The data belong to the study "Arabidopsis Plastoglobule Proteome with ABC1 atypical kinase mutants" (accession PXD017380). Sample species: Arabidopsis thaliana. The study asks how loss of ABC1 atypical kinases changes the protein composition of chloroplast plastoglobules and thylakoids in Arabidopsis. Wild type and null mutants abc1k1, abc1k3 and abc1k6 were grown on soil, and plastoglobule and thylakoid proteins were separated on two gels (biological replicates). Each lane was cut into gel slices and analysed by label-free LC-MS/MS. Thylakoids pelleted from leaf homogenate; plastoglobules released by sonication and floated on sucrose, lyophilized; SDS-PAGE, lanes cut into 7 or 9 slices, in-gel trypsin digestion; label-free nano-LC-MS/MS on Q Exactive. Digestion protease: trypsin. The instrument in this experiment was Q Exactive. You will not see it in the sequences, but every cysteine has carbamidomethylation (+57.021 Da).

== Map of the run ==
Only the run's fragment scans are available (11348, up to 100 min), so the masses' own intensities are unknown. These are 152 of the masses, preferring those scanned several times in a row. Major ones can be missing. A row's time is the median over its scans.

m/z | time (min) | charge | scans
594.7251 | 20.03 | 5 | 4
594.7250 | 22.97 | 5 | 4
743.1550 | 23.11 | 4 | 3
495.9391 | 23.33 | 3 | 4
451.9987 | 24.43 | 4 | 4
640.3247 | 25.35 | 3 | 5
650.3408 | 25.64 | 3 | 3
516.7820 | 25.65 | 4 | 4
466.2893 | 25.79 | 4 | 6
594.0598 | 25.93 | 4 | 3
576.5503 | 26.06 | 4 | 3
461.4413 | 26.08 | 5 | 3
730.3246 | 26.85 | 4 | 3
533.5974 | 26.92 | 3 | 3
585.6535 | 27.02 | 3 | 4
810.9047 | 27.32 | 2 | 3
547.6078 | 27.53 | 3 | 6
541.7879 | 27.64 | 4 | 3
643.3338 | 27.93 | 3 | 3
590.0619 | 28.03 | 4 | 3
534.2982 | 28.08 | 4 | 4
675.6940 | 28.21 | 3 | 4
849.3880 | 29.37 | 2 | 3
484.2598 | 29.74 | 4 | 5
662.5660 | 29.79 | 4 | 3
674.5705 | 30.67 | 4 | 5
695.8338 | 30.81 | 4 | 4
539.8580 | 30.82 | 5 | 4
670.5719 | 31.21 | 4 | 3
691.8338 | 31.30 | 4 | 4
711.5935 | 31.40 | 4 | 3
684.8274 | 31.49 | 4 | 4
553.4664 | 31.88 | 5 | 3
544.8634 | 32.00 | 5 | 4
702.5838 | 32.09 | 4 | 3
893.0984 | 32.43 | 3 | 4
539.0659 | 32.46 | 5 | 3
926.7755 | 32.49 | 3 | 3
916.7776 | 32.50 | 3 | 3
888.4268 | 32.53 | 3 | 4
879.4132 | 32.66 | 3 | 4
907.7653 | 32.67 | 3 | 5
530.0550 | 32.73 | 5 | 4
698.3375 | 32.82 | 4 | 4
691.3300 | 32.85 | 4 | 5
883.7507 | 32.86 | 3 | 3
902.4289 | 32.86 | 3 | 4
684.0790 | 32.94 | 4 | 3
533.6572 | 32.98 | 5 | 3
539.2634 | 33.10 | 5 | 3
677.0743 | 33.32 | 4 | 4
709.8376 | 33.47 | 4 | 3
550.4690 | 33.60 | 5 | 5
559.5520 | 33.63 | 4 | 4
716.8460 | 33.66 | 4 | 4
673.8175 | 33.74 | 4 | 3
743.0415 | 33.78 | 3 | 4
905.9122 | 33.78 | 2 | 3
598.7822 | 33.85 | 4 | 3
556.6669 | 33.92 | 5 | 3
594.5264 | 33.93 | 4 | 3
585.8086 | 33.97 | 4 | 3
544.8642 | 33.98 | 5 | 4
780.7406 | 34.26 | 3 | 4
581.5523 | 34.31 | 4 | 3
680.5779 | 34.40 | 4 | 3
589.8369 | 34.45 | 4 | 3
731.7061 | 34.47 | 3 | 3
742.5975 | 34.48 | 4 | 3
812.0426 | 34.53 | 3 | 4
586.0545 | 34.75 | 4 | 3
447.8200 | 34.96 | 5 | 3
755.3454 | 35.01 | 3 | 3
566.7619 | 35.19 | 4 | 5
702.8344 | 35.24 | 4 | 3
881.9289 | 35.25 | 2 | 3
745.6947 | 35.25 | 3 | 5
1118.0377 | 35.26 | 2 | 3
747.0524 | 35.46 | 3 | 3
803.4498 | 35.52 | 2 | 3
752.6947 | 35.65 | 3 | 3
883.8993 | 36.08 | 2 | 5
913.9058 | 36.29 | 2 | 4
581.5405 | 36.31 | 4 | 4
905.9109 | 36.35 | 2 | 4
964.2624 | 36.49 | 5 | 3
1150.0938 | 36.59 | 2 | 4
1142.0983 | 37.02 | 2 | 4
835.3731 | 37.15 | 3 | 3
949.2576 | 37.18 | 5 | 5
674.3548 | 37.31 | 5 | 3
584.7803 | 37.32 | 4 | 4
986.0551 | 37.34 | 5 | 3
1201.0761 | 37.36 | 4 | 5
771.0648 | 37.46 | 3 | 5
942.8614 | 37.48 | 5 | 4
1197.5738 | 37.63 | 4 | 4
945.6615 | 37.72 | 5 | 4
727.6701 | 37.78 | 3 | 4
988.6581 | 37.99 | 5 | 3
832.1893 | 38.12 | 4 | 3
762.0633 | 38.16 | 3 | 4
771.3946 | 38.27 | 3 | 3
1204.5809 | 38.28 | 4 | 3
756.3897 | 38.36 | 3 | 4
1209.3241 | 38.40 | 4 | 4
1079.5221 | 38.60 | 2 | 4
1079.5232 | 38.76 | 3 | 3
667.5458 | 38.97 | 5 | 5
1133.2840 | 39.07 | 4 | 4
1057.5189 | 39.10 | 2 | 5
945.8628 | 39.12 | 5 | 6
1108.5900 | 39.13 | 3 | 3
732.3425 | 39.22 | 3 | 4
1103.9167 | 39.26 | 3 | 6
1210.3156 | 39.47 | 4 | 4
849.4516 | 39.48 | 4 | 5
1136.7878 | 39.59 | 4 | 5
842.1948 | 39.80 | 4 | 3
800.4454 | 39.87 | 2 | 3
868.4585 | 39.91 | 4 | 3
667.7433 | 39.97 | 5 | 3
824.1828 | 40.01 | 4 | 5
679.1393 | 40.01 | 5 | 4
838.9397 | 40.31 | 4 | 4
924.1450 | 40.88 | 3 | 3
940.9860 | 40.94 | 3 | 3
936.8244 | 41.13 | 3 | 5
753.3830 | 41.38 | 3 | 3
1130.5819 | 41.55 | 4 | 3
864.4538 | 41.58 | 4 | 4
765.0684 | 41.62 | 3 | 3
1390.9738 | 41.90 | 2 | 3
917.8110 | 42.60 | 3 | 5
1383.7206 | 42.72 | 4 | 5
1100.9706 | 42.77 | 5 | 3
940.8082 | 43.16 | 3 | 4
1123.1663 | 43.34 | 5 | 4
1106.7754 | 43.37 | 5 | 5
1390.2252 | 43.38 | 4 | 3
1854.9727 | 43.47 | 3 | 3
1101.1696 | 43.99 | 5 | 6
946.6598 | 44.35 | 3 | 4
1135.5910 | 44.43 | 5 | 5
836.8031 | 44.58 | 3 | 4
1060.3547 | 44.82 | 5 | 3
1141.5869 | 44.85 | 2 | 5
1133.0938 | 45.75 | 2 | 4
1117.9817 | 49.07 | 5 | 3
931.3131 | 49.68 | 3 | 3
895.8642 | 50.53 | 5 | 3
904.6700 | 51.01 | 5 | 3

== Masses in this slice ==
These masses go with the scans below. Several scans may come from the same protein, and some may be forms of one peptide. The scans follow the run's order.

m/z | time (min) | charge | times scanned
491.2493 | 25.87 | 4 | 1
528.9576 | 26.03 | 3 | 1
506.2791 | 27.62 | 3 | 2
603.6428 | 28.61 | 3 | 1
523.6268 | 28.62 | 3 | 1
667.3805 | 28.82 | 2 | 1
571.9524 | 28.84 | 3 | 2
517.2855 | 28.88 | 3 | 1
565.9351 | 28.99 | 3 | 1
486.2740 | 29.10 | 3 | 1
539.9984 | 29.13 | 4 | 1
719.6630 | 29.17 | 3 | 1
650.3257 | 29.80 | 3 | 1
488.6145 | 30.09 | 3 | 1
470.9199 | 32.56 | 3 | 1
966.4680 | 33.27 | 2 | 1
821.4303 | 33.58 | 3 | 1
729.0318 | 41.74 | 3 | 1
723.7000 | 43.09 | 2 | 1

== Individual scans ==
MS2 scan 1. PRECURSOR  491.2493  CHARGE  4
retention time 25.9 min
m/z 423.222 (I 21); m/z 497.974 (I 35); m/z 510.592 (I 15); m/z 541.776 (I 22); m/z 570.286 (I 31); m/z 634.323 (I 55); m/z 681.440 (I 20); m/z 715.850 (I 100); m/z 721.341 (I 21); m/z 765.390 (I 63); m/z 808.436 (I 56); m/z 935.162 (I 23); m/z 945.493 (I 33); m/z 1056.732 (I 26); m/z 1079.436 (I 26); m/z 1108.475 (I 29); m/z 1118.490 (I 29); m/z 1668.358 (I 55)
Matched peaks: y7 (808.44); y8 (945.49); y9^2 (541.78); y10^2 (570.29); y11^2 (634.32); y11^3 (423.22); y12^2 (715.85); y13^2 (765.39); y13^3 (510.59)
First choice: DAFVVYQGHHGDKAVYR
Estimated probability: 90%
Other possibilities: -
From: NADH dehydrogenase [ubiquinone] iron-sulfur protein 1, mitochondrial (EMB1467, Q9FGI6)

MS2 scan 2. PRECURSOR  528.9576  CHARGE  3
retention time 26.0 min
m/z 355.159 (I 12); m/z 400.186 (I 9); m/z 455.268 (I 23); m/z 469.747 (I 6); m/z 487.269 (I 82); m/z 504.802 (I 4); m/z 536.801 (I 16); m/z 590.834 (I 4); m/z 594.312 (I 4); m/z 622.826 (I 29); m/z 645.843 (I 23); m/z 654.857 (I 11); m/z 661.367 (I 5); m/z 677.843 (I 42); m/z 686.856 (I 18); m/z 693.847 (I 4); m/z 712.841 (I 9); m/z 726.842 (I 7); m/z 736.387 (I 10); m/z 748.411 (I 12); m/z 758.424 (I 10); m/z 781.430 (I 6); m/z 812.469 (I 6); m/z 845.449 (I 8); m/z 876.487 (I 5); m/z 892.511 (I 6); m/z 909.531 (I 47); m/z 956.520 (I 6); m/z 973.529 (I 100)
Matched peaks: y6 (748.41); y7 (876.49); y8 (973.53); y8^2 (487.27); y9^2 (536.80); y10^2 (594.31); y11^2 (622.83); y12^2 (686.86); y13^2 (736.39); y8-CH4SO (909.53); y8-CH4SO^2 (455.27); y9-CH4SO^2 (504.80); y12-CH4SO^2 (654.86); y12-H2O^2 (677.84); int(VQGD) (400.19)
First choice: IVQGDVPQALM(ox)NRK
Estimated probability: 99%
Other possibilities: -
From: Chaperone protein ClpB3, chloroplastic (CLPB3, Q9LF37)

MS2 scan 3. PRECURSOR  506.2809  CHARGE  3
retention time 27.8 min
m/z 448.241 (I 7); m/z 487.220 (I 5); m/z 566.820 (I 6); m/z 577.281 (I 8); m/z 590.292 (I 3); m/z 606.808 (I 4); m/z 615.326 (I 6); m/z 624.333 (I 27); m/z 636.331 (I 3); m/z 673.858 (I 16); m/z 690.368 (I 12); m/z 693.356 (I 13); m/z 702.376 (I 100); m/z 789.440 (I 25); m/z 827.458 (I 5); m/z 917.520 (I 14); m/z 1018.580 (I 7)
Matched peaks: y4 (448.24); y5 (577.28); y6 (690.37); y7 (789.44); y8 (917.52); y9 (1018.58); y10^2 (566.82); y11^2 (624.33); y12^2 (673.86); y13^2 (702.38); b8 (827.46); y11-H2O^2 (615.33); y13-H2O^2 (693.36)
First choice: IGVDNTKVLEATEK
Estimated probability: 99%
Other possibilities: -
From: Chaperone protein ClpB3, chloroplastic (CLPB3, Q9LF37)

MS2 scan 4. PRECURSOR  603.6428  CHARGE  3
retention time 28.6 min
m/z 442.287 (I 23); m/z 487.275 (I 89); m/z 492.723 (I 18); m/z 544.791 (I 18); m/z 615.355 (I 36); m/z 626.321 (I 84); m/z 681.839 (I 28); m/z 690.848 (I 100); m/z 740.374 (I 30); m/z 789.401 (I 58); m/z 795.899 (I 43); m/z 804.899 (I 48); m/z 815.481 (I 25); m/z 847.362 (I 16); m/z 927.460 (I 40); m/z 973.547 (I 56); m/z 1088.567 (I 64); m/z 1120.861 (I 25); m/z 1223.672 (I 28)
Matched peaks: y5 (615.36); y7 (815.48); y9 (973.55); y9^2 (487.28); y10 (1088.57); y10^2 (544.79); y11^2 (626.32); y12^2 (690.85); y13^2 (740.37); y14^2 (804.90); y12-H2O^2 (681.84); y14-H2O^2 (795.90)
First choice: SIEVEYDGTSLKSQPR
Estimated probability: 99%
Other possibilities: -
From: Jacalin-related lectin 5 (JAL5, Q9ZU23)

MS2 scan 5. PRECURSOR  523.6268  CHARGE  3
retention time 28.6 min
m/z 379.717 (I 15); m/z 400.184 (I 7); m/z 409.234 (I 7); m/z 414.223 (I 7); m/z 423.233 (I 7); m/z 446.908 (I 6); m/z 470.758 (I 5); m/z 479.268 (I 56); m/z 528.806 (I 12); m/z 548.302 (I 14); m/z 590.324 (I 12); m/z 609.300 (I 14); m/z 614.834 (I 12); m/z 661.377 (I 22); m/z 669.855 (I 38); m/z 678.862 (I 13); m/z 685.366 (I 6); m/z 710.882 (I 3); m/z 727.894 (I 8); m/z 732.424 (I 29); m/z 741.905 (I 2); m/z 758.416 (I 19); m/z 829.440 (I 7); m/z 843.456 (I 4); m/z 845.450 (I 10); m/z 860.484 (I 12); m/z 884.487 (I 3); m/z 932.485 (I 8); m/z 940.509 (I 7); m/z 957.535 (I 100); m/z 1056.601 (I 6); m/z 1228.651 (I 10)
Compared with scan 2, the neutral mass is about 15.99 Da lighter. Shifted by that mass, divided by the ion's charge: scan 2's y6 to 732.42, y7 to 860.48, y8 to 957.54, y8^2 to 479.27, y9^2 to 528.81.
Matched peaks: y4 (548.30); y5 (661.38); y6 (732.42); y7 (860.48); y8 (957.54); y8^2 (479.27); y9 (1056.60); y9^2 (528.81); y11 (1228.65); y11^2 (614.83); y12^2 (678.86); y7-NH3 (843.46); y8-NH3 (940.51); y8-NH3^2 (470.76); y12-H2O^2 (669.86); int(VQGD) (400.18)
First choice: IVQGDVPQALMNRK
Estimated probability: 99%
Other possibilities: -
From: Chaperone protein ClpB3, chloroplastic (CLPB3, Q9LF37)

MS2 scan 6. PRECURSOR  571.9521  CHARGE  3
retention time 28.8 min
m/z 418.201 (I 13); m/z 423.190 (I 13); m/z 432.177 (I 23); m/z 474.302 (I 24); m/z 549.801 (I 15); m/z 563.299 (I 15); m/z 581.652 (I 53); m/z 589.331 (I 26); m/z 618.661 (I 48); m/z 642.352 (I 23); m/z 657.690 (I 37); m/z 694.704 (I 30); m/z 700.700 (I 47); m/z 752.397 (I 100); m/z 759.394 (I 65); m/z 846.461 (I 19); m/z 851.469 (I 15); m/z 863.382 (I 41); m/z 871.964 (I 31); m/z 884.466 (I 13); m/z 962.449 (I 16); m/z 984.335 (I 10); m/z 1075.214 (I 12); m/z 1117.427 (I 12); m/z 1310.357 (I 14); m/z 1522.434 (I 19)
Matched peaks: y4 (474.30); y5 (589.33); y6 (752.40); y7 (851.47); b8 (863.38); b9 (962.45); b8-H2O^2 (423.19)
First choice: FHPHGDTAVYDSLVR
Estimated probability: 90%
Other possibilities: -
From: DNA gyrase subunit A, chloroplastic/mitochondrial (GYRA, Q9CAF6)

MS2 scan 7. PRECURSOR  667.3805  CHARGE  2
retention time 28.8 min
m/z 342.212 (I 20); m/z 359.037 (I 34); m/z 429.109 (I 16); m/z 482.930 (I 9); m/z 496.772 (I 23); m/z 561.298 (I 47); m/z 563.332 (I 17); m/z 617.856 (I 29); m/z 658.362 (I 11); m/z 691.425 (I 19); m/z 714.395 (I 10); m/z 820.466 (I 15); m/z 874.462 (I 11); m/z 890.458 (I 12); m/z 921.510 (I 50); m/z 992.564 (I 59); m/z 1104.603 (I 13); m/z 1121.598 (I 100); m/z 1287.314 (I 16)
Matched peaks: y4 (563.33); y5 (691.43); y6 (820.47); y7 (921.51); y8 (992.56); y8^2 (496.77); y9 (1121.60); y9^2 (561.30); precursor-H2O^2 (658.36)
First choice: VLEATEKFIQR
Estimated probability: 99%
Other possibilities: -
From: Chaperone protein ClpB3, chloroplastic (CLPB3, Q9LF37)

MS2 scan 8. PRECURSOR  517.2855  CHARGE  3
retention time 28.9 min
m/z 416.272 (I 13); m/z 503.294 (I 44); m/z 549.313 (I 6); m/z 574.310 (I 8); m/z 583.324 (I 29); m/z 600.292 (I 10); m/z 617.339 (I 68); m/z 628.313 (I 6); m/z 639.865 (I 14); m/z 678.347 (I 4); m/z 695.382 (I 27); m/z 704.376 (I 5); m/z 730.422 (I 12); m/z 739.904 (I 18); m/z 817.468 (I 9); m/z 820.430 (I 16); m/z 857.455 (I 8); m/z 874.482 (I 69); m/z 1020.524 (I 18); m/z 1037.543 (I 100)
Matched peaks: y3 (416.27); y4 (503.29); y5 (617.34); y6 (730.42); y7 (817.47); y8 (874.48); y9 (1037.54); y10^2 (583.32); y11^2 (639.87); y12^2 (704.38); y13^2 (739.90); b8 (820.43); y8-NH3 (857.46); y9-NH3 (1020.52); y10-H2O^2 (574.31); y12-H2O^2 (695.38)
First choice: AAELKYGSLNSLQR
Estimated probability: 99%
Other possibilities: -
From: Chaperone protein ClpB3, chloroplastic (CLPB3, Q9LF37)

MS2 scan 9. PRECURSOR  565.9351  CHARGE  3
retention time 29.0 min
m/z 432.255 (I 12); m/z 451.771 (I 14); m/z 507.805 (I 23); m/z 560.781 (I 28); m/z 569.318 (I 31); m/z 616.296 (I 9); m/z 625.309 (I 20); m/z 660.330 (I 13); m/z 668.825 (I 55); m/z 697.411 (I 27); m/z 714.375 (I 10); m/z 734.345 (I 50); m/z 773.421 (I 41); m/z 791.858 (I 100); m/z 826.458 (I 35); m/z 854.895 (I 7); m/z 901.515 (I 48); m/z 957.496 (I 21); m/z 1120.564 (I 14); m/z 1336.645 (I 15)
Matched peaks: y4 (432.26); y5 (569.32); y6 (697.41); y7 (826.46); y8 (957.50); y9 (1120.56); y9^2 (560.78); y10^2 (625.31); y11 (1336.65); y11^2 (668.83); y12^2 (734.35); y13^2 (791.86); y10-H2O^2 (616.30)
First choice: IDMSEYMEKHAVSR
Estimated probability: 99%
Other possibilities: -
From: Chaperone protein ClpB3, chloroplastic (CLPB3, Q9LF37)

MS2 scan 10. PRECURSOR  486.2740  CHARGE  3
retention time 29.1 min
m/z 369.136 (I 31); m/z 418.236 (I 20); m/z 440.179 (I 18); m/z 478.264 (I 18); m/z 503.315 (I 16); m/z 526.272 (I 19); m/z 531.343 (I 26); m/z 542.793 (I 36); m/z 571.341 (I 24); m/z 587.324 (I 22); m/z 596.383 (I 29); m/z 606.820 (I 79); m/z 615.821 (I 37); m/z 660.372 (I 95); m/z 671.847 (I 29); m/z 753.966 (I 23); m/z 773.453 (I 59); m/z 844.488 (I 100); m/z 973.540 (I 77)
Matched peaks: y3 (418.24); y5 (660.37); y6 (773.45); y7 (844.49); y8 (973.54); y10^2 (615.82); y8-H2O^2 (478.26); y9-NH3^2 (542.79); y10-H2O^2 (606.82)
First choice: LIEQEAIELKDR
Estimated probability: 99%
Other possibilities: -
From: DNA gyrase subunit A, chloroplastic/mitochondrial (GYRA, Q9CAF6)

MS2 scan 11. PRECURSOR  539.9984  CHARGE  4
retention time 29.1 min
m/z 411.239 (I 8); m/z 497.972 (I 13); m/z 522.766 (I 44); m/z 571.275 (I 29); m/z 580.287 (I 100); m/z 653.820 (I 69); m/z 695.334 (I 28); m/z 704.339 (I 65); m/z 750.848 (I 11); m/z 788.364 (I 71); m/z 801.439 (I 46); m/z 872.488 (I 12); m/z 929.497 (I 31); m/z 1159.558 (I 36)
Matched peaks: y6 (801.44); y7 (872.49); y8 (929.50); y9^2 (522.77); y10 (1159.56); y10^2 (580.29); y11^2 (653.82); y12^2 (704.34); y10-H2O^2 (571.28); y12-H2O^2 (695.33); y14-H2O^2 (788.36)
First choice: AQGGSYGETFDDGAFDHVRK
Estimated probability: 90%
Other possibilities: -
From: Jacalin-related lectin 5 (JAL5, Q9ZU23)

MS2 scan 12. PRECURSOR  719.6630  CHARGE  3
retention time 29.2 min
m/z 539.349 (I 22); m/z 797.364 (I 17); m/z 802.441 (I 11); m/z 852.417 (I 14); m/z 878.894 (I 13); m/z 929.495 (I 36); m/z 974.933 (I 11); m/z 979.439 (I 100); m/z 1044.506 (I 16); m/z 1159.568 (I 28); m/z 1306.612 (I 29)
Matched peaks: y4 (539.35); y8 (929.50); y9 (1044.51); y10 (1159.57); y11 (1306.61); y14^2 (797.36); y15^2 (878.89); y18^2 (979.44)
First choice: AQGGSYGETFDDGAFDHVRK
Estimated probability: 90%
Other possibilities: -
From: Jacalin-related lectin 5 (JAL5, Q9ZU23)

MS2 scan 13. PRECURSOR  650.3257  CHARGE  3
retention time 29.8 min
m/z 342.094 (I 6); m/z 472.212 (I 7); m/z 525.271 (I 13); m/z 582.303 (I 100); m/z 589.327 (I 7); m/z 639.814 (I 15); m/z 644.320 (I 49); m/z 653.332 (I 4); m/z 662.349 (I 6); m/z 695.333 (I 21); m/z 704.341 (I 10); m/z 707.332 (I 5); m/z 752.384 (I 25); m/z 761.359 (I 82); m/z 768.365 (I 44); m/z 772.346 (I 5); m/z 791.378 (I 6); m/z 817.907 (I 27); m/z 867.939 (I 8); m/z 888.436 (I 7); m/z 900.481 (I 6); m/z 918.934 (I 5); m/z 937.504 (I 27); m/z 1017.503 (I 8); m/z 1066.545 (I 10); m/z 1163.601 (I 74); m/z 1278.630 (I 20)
Matched peaks: y5 (589.33); y6 (752.38); y8 (937.50); y9 (1066.55); y10 (1163.60); y10^2 (582.30); y11 (1278.63); y11^2 (639.81); y13^2 (761.36); y14^2 (817.91); y12-NH3^2 (695.33); b5-H2O (525.27); b6-H2O (653.33); b7-H2O (768.37); b14-NH3^2 (772.35); precursor-H2O^3 (644.32)
First choice: QSVIDQDPEGKYEALEK
Estimated probability: 99%
Other possibilities: -
From: Chaperone protein ClpB3, chloroplastic (CLPB3, Q9LF37)

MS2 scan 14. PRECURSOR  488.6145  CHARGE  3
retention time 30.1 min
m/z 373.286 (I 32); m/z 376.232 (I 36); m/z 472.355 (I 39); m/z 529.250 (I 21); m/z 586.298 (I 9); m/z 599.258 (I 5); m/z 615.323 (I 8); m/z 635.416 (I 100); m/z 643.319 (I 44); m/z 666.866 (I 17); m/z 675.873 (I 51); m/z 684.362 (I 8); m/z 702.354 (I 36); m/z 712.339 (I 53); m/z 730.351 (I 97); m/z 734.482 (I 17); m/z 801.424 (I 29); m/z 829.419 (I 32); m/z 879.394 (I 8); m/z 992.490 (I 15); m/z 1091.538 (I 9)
Matched peaks: y3 (373.29); y4 (472.36); y5 (635.42); y6 (734.48); y13^2 (675.87); b6 (586.30); b7 (643.32); b8 (730.35); b9 (829.42); b10 (992.49); b11 (1091.54); y13-H2O^2 (666.87); b8-H2O (712.34); a7 (615.32); a8 (702.35); a9 (801.42)
First choice: ISRGDGGSVYVLIK
Estimated probability: 99%
Other possibilities: -
From: Probable plastid-lipid-associated protein 1, chloroplastic (PAP1, O81439)

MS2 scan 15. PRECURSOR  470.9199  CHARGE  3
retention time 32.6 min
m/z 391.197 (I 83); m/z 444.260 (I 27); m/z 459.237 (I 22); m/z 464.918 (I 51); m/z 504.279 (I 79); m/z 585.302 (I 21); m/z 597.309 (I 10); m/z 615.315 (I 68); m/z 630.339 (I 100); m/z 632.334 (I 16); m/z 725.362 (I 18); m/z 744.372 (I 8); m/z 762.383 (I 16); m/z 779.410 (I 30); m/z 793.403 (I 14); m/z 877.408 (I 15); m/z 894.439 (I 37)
Matched peaks: y3 (391.20); y4 (504.28); y7 (894.44); y9^2 (585.30); b5 (632.33); b6 (779.41); y7-NH3 (877.41); b5-NH3 (615.32); b6-NH3 (762.38); precursor-H2O^3 (464.92)
First choice: QLFKDFQISER
Estimated probability: 99%
Other possibilities: -
From: Chaperone protein ClpB3, chloroplastic (CLPB3, Q9LF37)

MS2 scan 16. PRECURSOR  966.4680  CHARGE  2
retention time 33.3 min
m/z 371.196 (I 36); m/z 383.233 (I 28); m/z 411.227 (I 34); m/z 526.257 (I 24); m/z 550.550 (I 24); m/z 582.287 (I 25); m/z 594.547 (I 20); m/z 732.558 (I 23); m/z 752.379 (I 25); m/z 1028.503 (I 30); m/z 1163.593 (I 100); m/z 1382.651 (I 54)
Matched peaks: y6 (752.38); y10 (1163.59); b4 (411.23); b5 (526.26)
First choice: (pyro)-QSVIDQDPEGKYEALEK
Estimated probability: 90%
Other possibilities: -
From: Chaperone protein ClpB3, chloroplastic (CLPB3, Q9LF37)

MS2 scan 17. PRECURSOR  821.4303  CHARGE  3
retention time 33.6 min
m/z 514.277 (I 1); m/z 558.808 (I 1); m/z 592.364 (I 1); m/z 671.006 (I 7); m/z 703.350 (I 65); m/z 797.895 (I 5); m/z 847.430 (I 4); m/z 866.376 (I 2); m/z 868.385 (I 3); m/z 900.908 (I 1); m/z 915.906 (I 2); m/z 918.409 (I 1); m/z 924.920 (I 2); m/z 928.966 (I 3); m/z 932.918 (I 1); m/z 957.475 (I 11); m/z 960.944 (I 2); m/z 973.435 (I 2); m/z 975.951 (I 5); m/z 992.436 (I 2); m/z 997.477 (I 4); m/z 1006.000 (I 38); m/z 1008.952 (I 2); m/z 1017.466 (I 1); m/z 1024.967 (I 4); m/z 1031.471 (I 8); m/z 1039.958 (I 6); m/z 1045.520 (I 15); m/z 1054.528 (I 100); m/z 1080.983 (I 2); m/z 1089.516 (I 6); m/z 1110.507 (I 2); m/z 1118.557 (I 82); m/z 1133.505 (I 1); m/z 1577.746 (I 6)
Matched peaks: y10^2 (558.81); y14^2 (797.90); y15^2 (847.43); y16^2 (928.97); y17^2 (957.48); y18^2 (1006.00); y19^2 (1054.53); y21^2 (1118.56); y14-NH3 (1577.75); y18-NH3^2 (997.48); y19-H2O^2 (1045.52)
First choice: LIGAPPGYVGYEEGGQLTETVRR
Estimated probability: 90%
Other possibilities: -
From: Chaperone protein ClpB3, chloroplastic (CLPB3, Q9LF37)

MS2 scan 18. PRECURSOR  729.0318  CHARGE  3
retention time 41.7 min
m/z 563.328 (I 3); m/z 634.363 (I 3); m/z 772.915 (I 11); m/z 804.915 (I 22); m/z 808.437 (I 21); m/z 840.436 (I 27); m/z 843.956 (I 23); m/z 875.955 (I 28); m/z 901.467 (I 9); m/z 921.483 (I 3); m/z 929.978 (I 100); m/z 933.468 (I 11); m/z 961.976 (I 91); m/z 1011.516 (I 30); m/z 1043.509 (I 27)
Matched peaks: y4 (563.33); y5 (634.36); y14^2 (804.92); y15^2 (840.44); y16^2 (875.96); y17^2 (933.47); y18^2 (961.98); y19^2 (1043.51); y14-CH4SO^2 (772.92); y15-CH4SO^2 (808.44); y16-CH4SO^2 (843.96); y17-CH4SO^2 (901.47); y18-CH4SO^2 (929.98); y19-CH4SO^2 (1011.52)
First choice: VYGDAAGSM(ox)LGRDLEALFQR
Estimated probability: 90%
Other possibilities: -
From: Chaperone protein ClpB3, chloroplastic (CLPB3, Q9LF37)

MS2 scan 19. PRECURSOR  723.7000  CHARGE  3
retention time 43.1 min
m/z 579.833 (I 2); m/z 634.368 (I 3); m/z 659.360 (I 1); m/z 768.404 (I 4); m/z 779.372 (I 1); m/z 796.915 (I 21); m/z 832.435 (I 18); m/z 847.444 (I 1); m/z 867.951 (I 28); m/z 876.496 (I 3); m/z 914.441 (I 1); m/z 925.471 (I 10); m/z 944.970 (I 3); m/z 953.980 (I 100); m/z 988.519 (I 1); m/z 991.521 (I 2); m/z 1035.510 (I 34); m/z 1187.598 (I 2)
Compared with scan 18, the neutral mass is about 16.00 Da lighter. Recurring here: scan 18's y5. Shifted by that mass, divided by the ion's charge: scan 18's y14^2 to 796.92, y15^2 to 832.44, y16^2 to 867.95, y17^2 to 925.47, y18^2 to 953.98.
Matched peaks: y5 (634.37); y7 (876.50); y8 (991.52); y13^2 (768.40); y14^2 (796.92); y15^2 (832.44); y16^2 (867.95); y17^2 (925.47); y18^2 (953.98); y19^2 (1035.51); y18-H2O^2 (944.97)
First choice: VYGDAAGSMLGRDLEALFQR
Estimated probability: 99%
Other possibilities: -
From: Chaperone protein ClpB3, chloroplastic (CLPB3, Q9LF37)

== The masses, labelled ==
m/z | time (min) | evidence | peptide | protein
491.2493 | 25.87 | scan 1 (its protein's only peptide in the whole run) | DAFVVYQGHHGDKAVYR | EMB1467 (rests on one peptide)
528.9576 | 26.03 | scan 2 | IVQGDVPQALM(ox)NRK | CLPB3
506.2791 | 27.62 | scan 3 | IGVDNTKVLEATEK | CLPB3
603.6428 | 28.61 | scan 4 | SIEVEYDGTSLKSQPR | JAL5
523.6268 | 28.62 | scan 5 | IVQGDVPQALMNRK | CLPB3
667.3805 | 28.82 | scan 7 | VLEATEKFIQR | CLPB3
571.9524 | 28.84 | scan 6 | FHPHGDTAVYDSLVR | GYRA
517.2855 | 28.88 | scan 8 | AAELKYGSLNSLQR | CLPB3
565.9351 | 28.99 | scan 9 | IDMSEYMEKHAVSR | CLPB3
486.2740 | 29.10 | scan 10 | LIEQEAIELKDR | GYRA
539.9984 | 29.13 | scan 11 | AQGGSYGETFDDGAFDHVRK | JAL5
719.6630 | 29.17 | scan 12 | AQGGSYGETFDDGAFDHVRK | JAL5
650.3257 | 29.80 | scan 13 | QSVIDQDPEGKYEALEK | CLPB3
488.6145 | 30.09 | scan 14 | ISRGDGGSVYVLIK | PAP1
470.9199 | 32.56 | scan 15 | QLFKDFQISER | CLPB3
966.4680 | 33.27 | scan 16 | (pyro)-QSVIDQDPEGKYEALEK | CLPB3
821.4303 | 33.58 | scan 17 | LIGAPPGYVGYEEGGQLTETVRR | CLPB3
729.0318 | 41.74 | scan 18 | VYGDAAGSM(ox)LGRDLEALFQR | CLPB3
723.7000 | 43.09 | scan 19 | VYGDAAGSMLGRDLEALFQR | CLPB3

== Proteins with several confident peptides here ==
- Scans 2, 3, 5, 7, 8, 9, 13, 15, 16, 17, 18 and 19: 9 peptides of Chaperone protein ClpB3, chloroplastic (CLPB3, Q9LF37). These scans cover residues 129-146, 150-169, 200-210, 223-239, 299-312, 574-587 and 712-748 of its 968 residues.
- Scans 4, 11 and 12: 2 peptides of Jacalin-related lectin 5 (JAL5, Q9ZU23). These scans cover residues 24-39 and 589-608 of its 730 residues.
- Scans 6 and 10: 2 peptides of DNA gyrase subunit A, chloroplastic/mitochondrial (GYRA, Q9CAF6). These scans cover residues 170-184 and 562-573 of its 950 residues.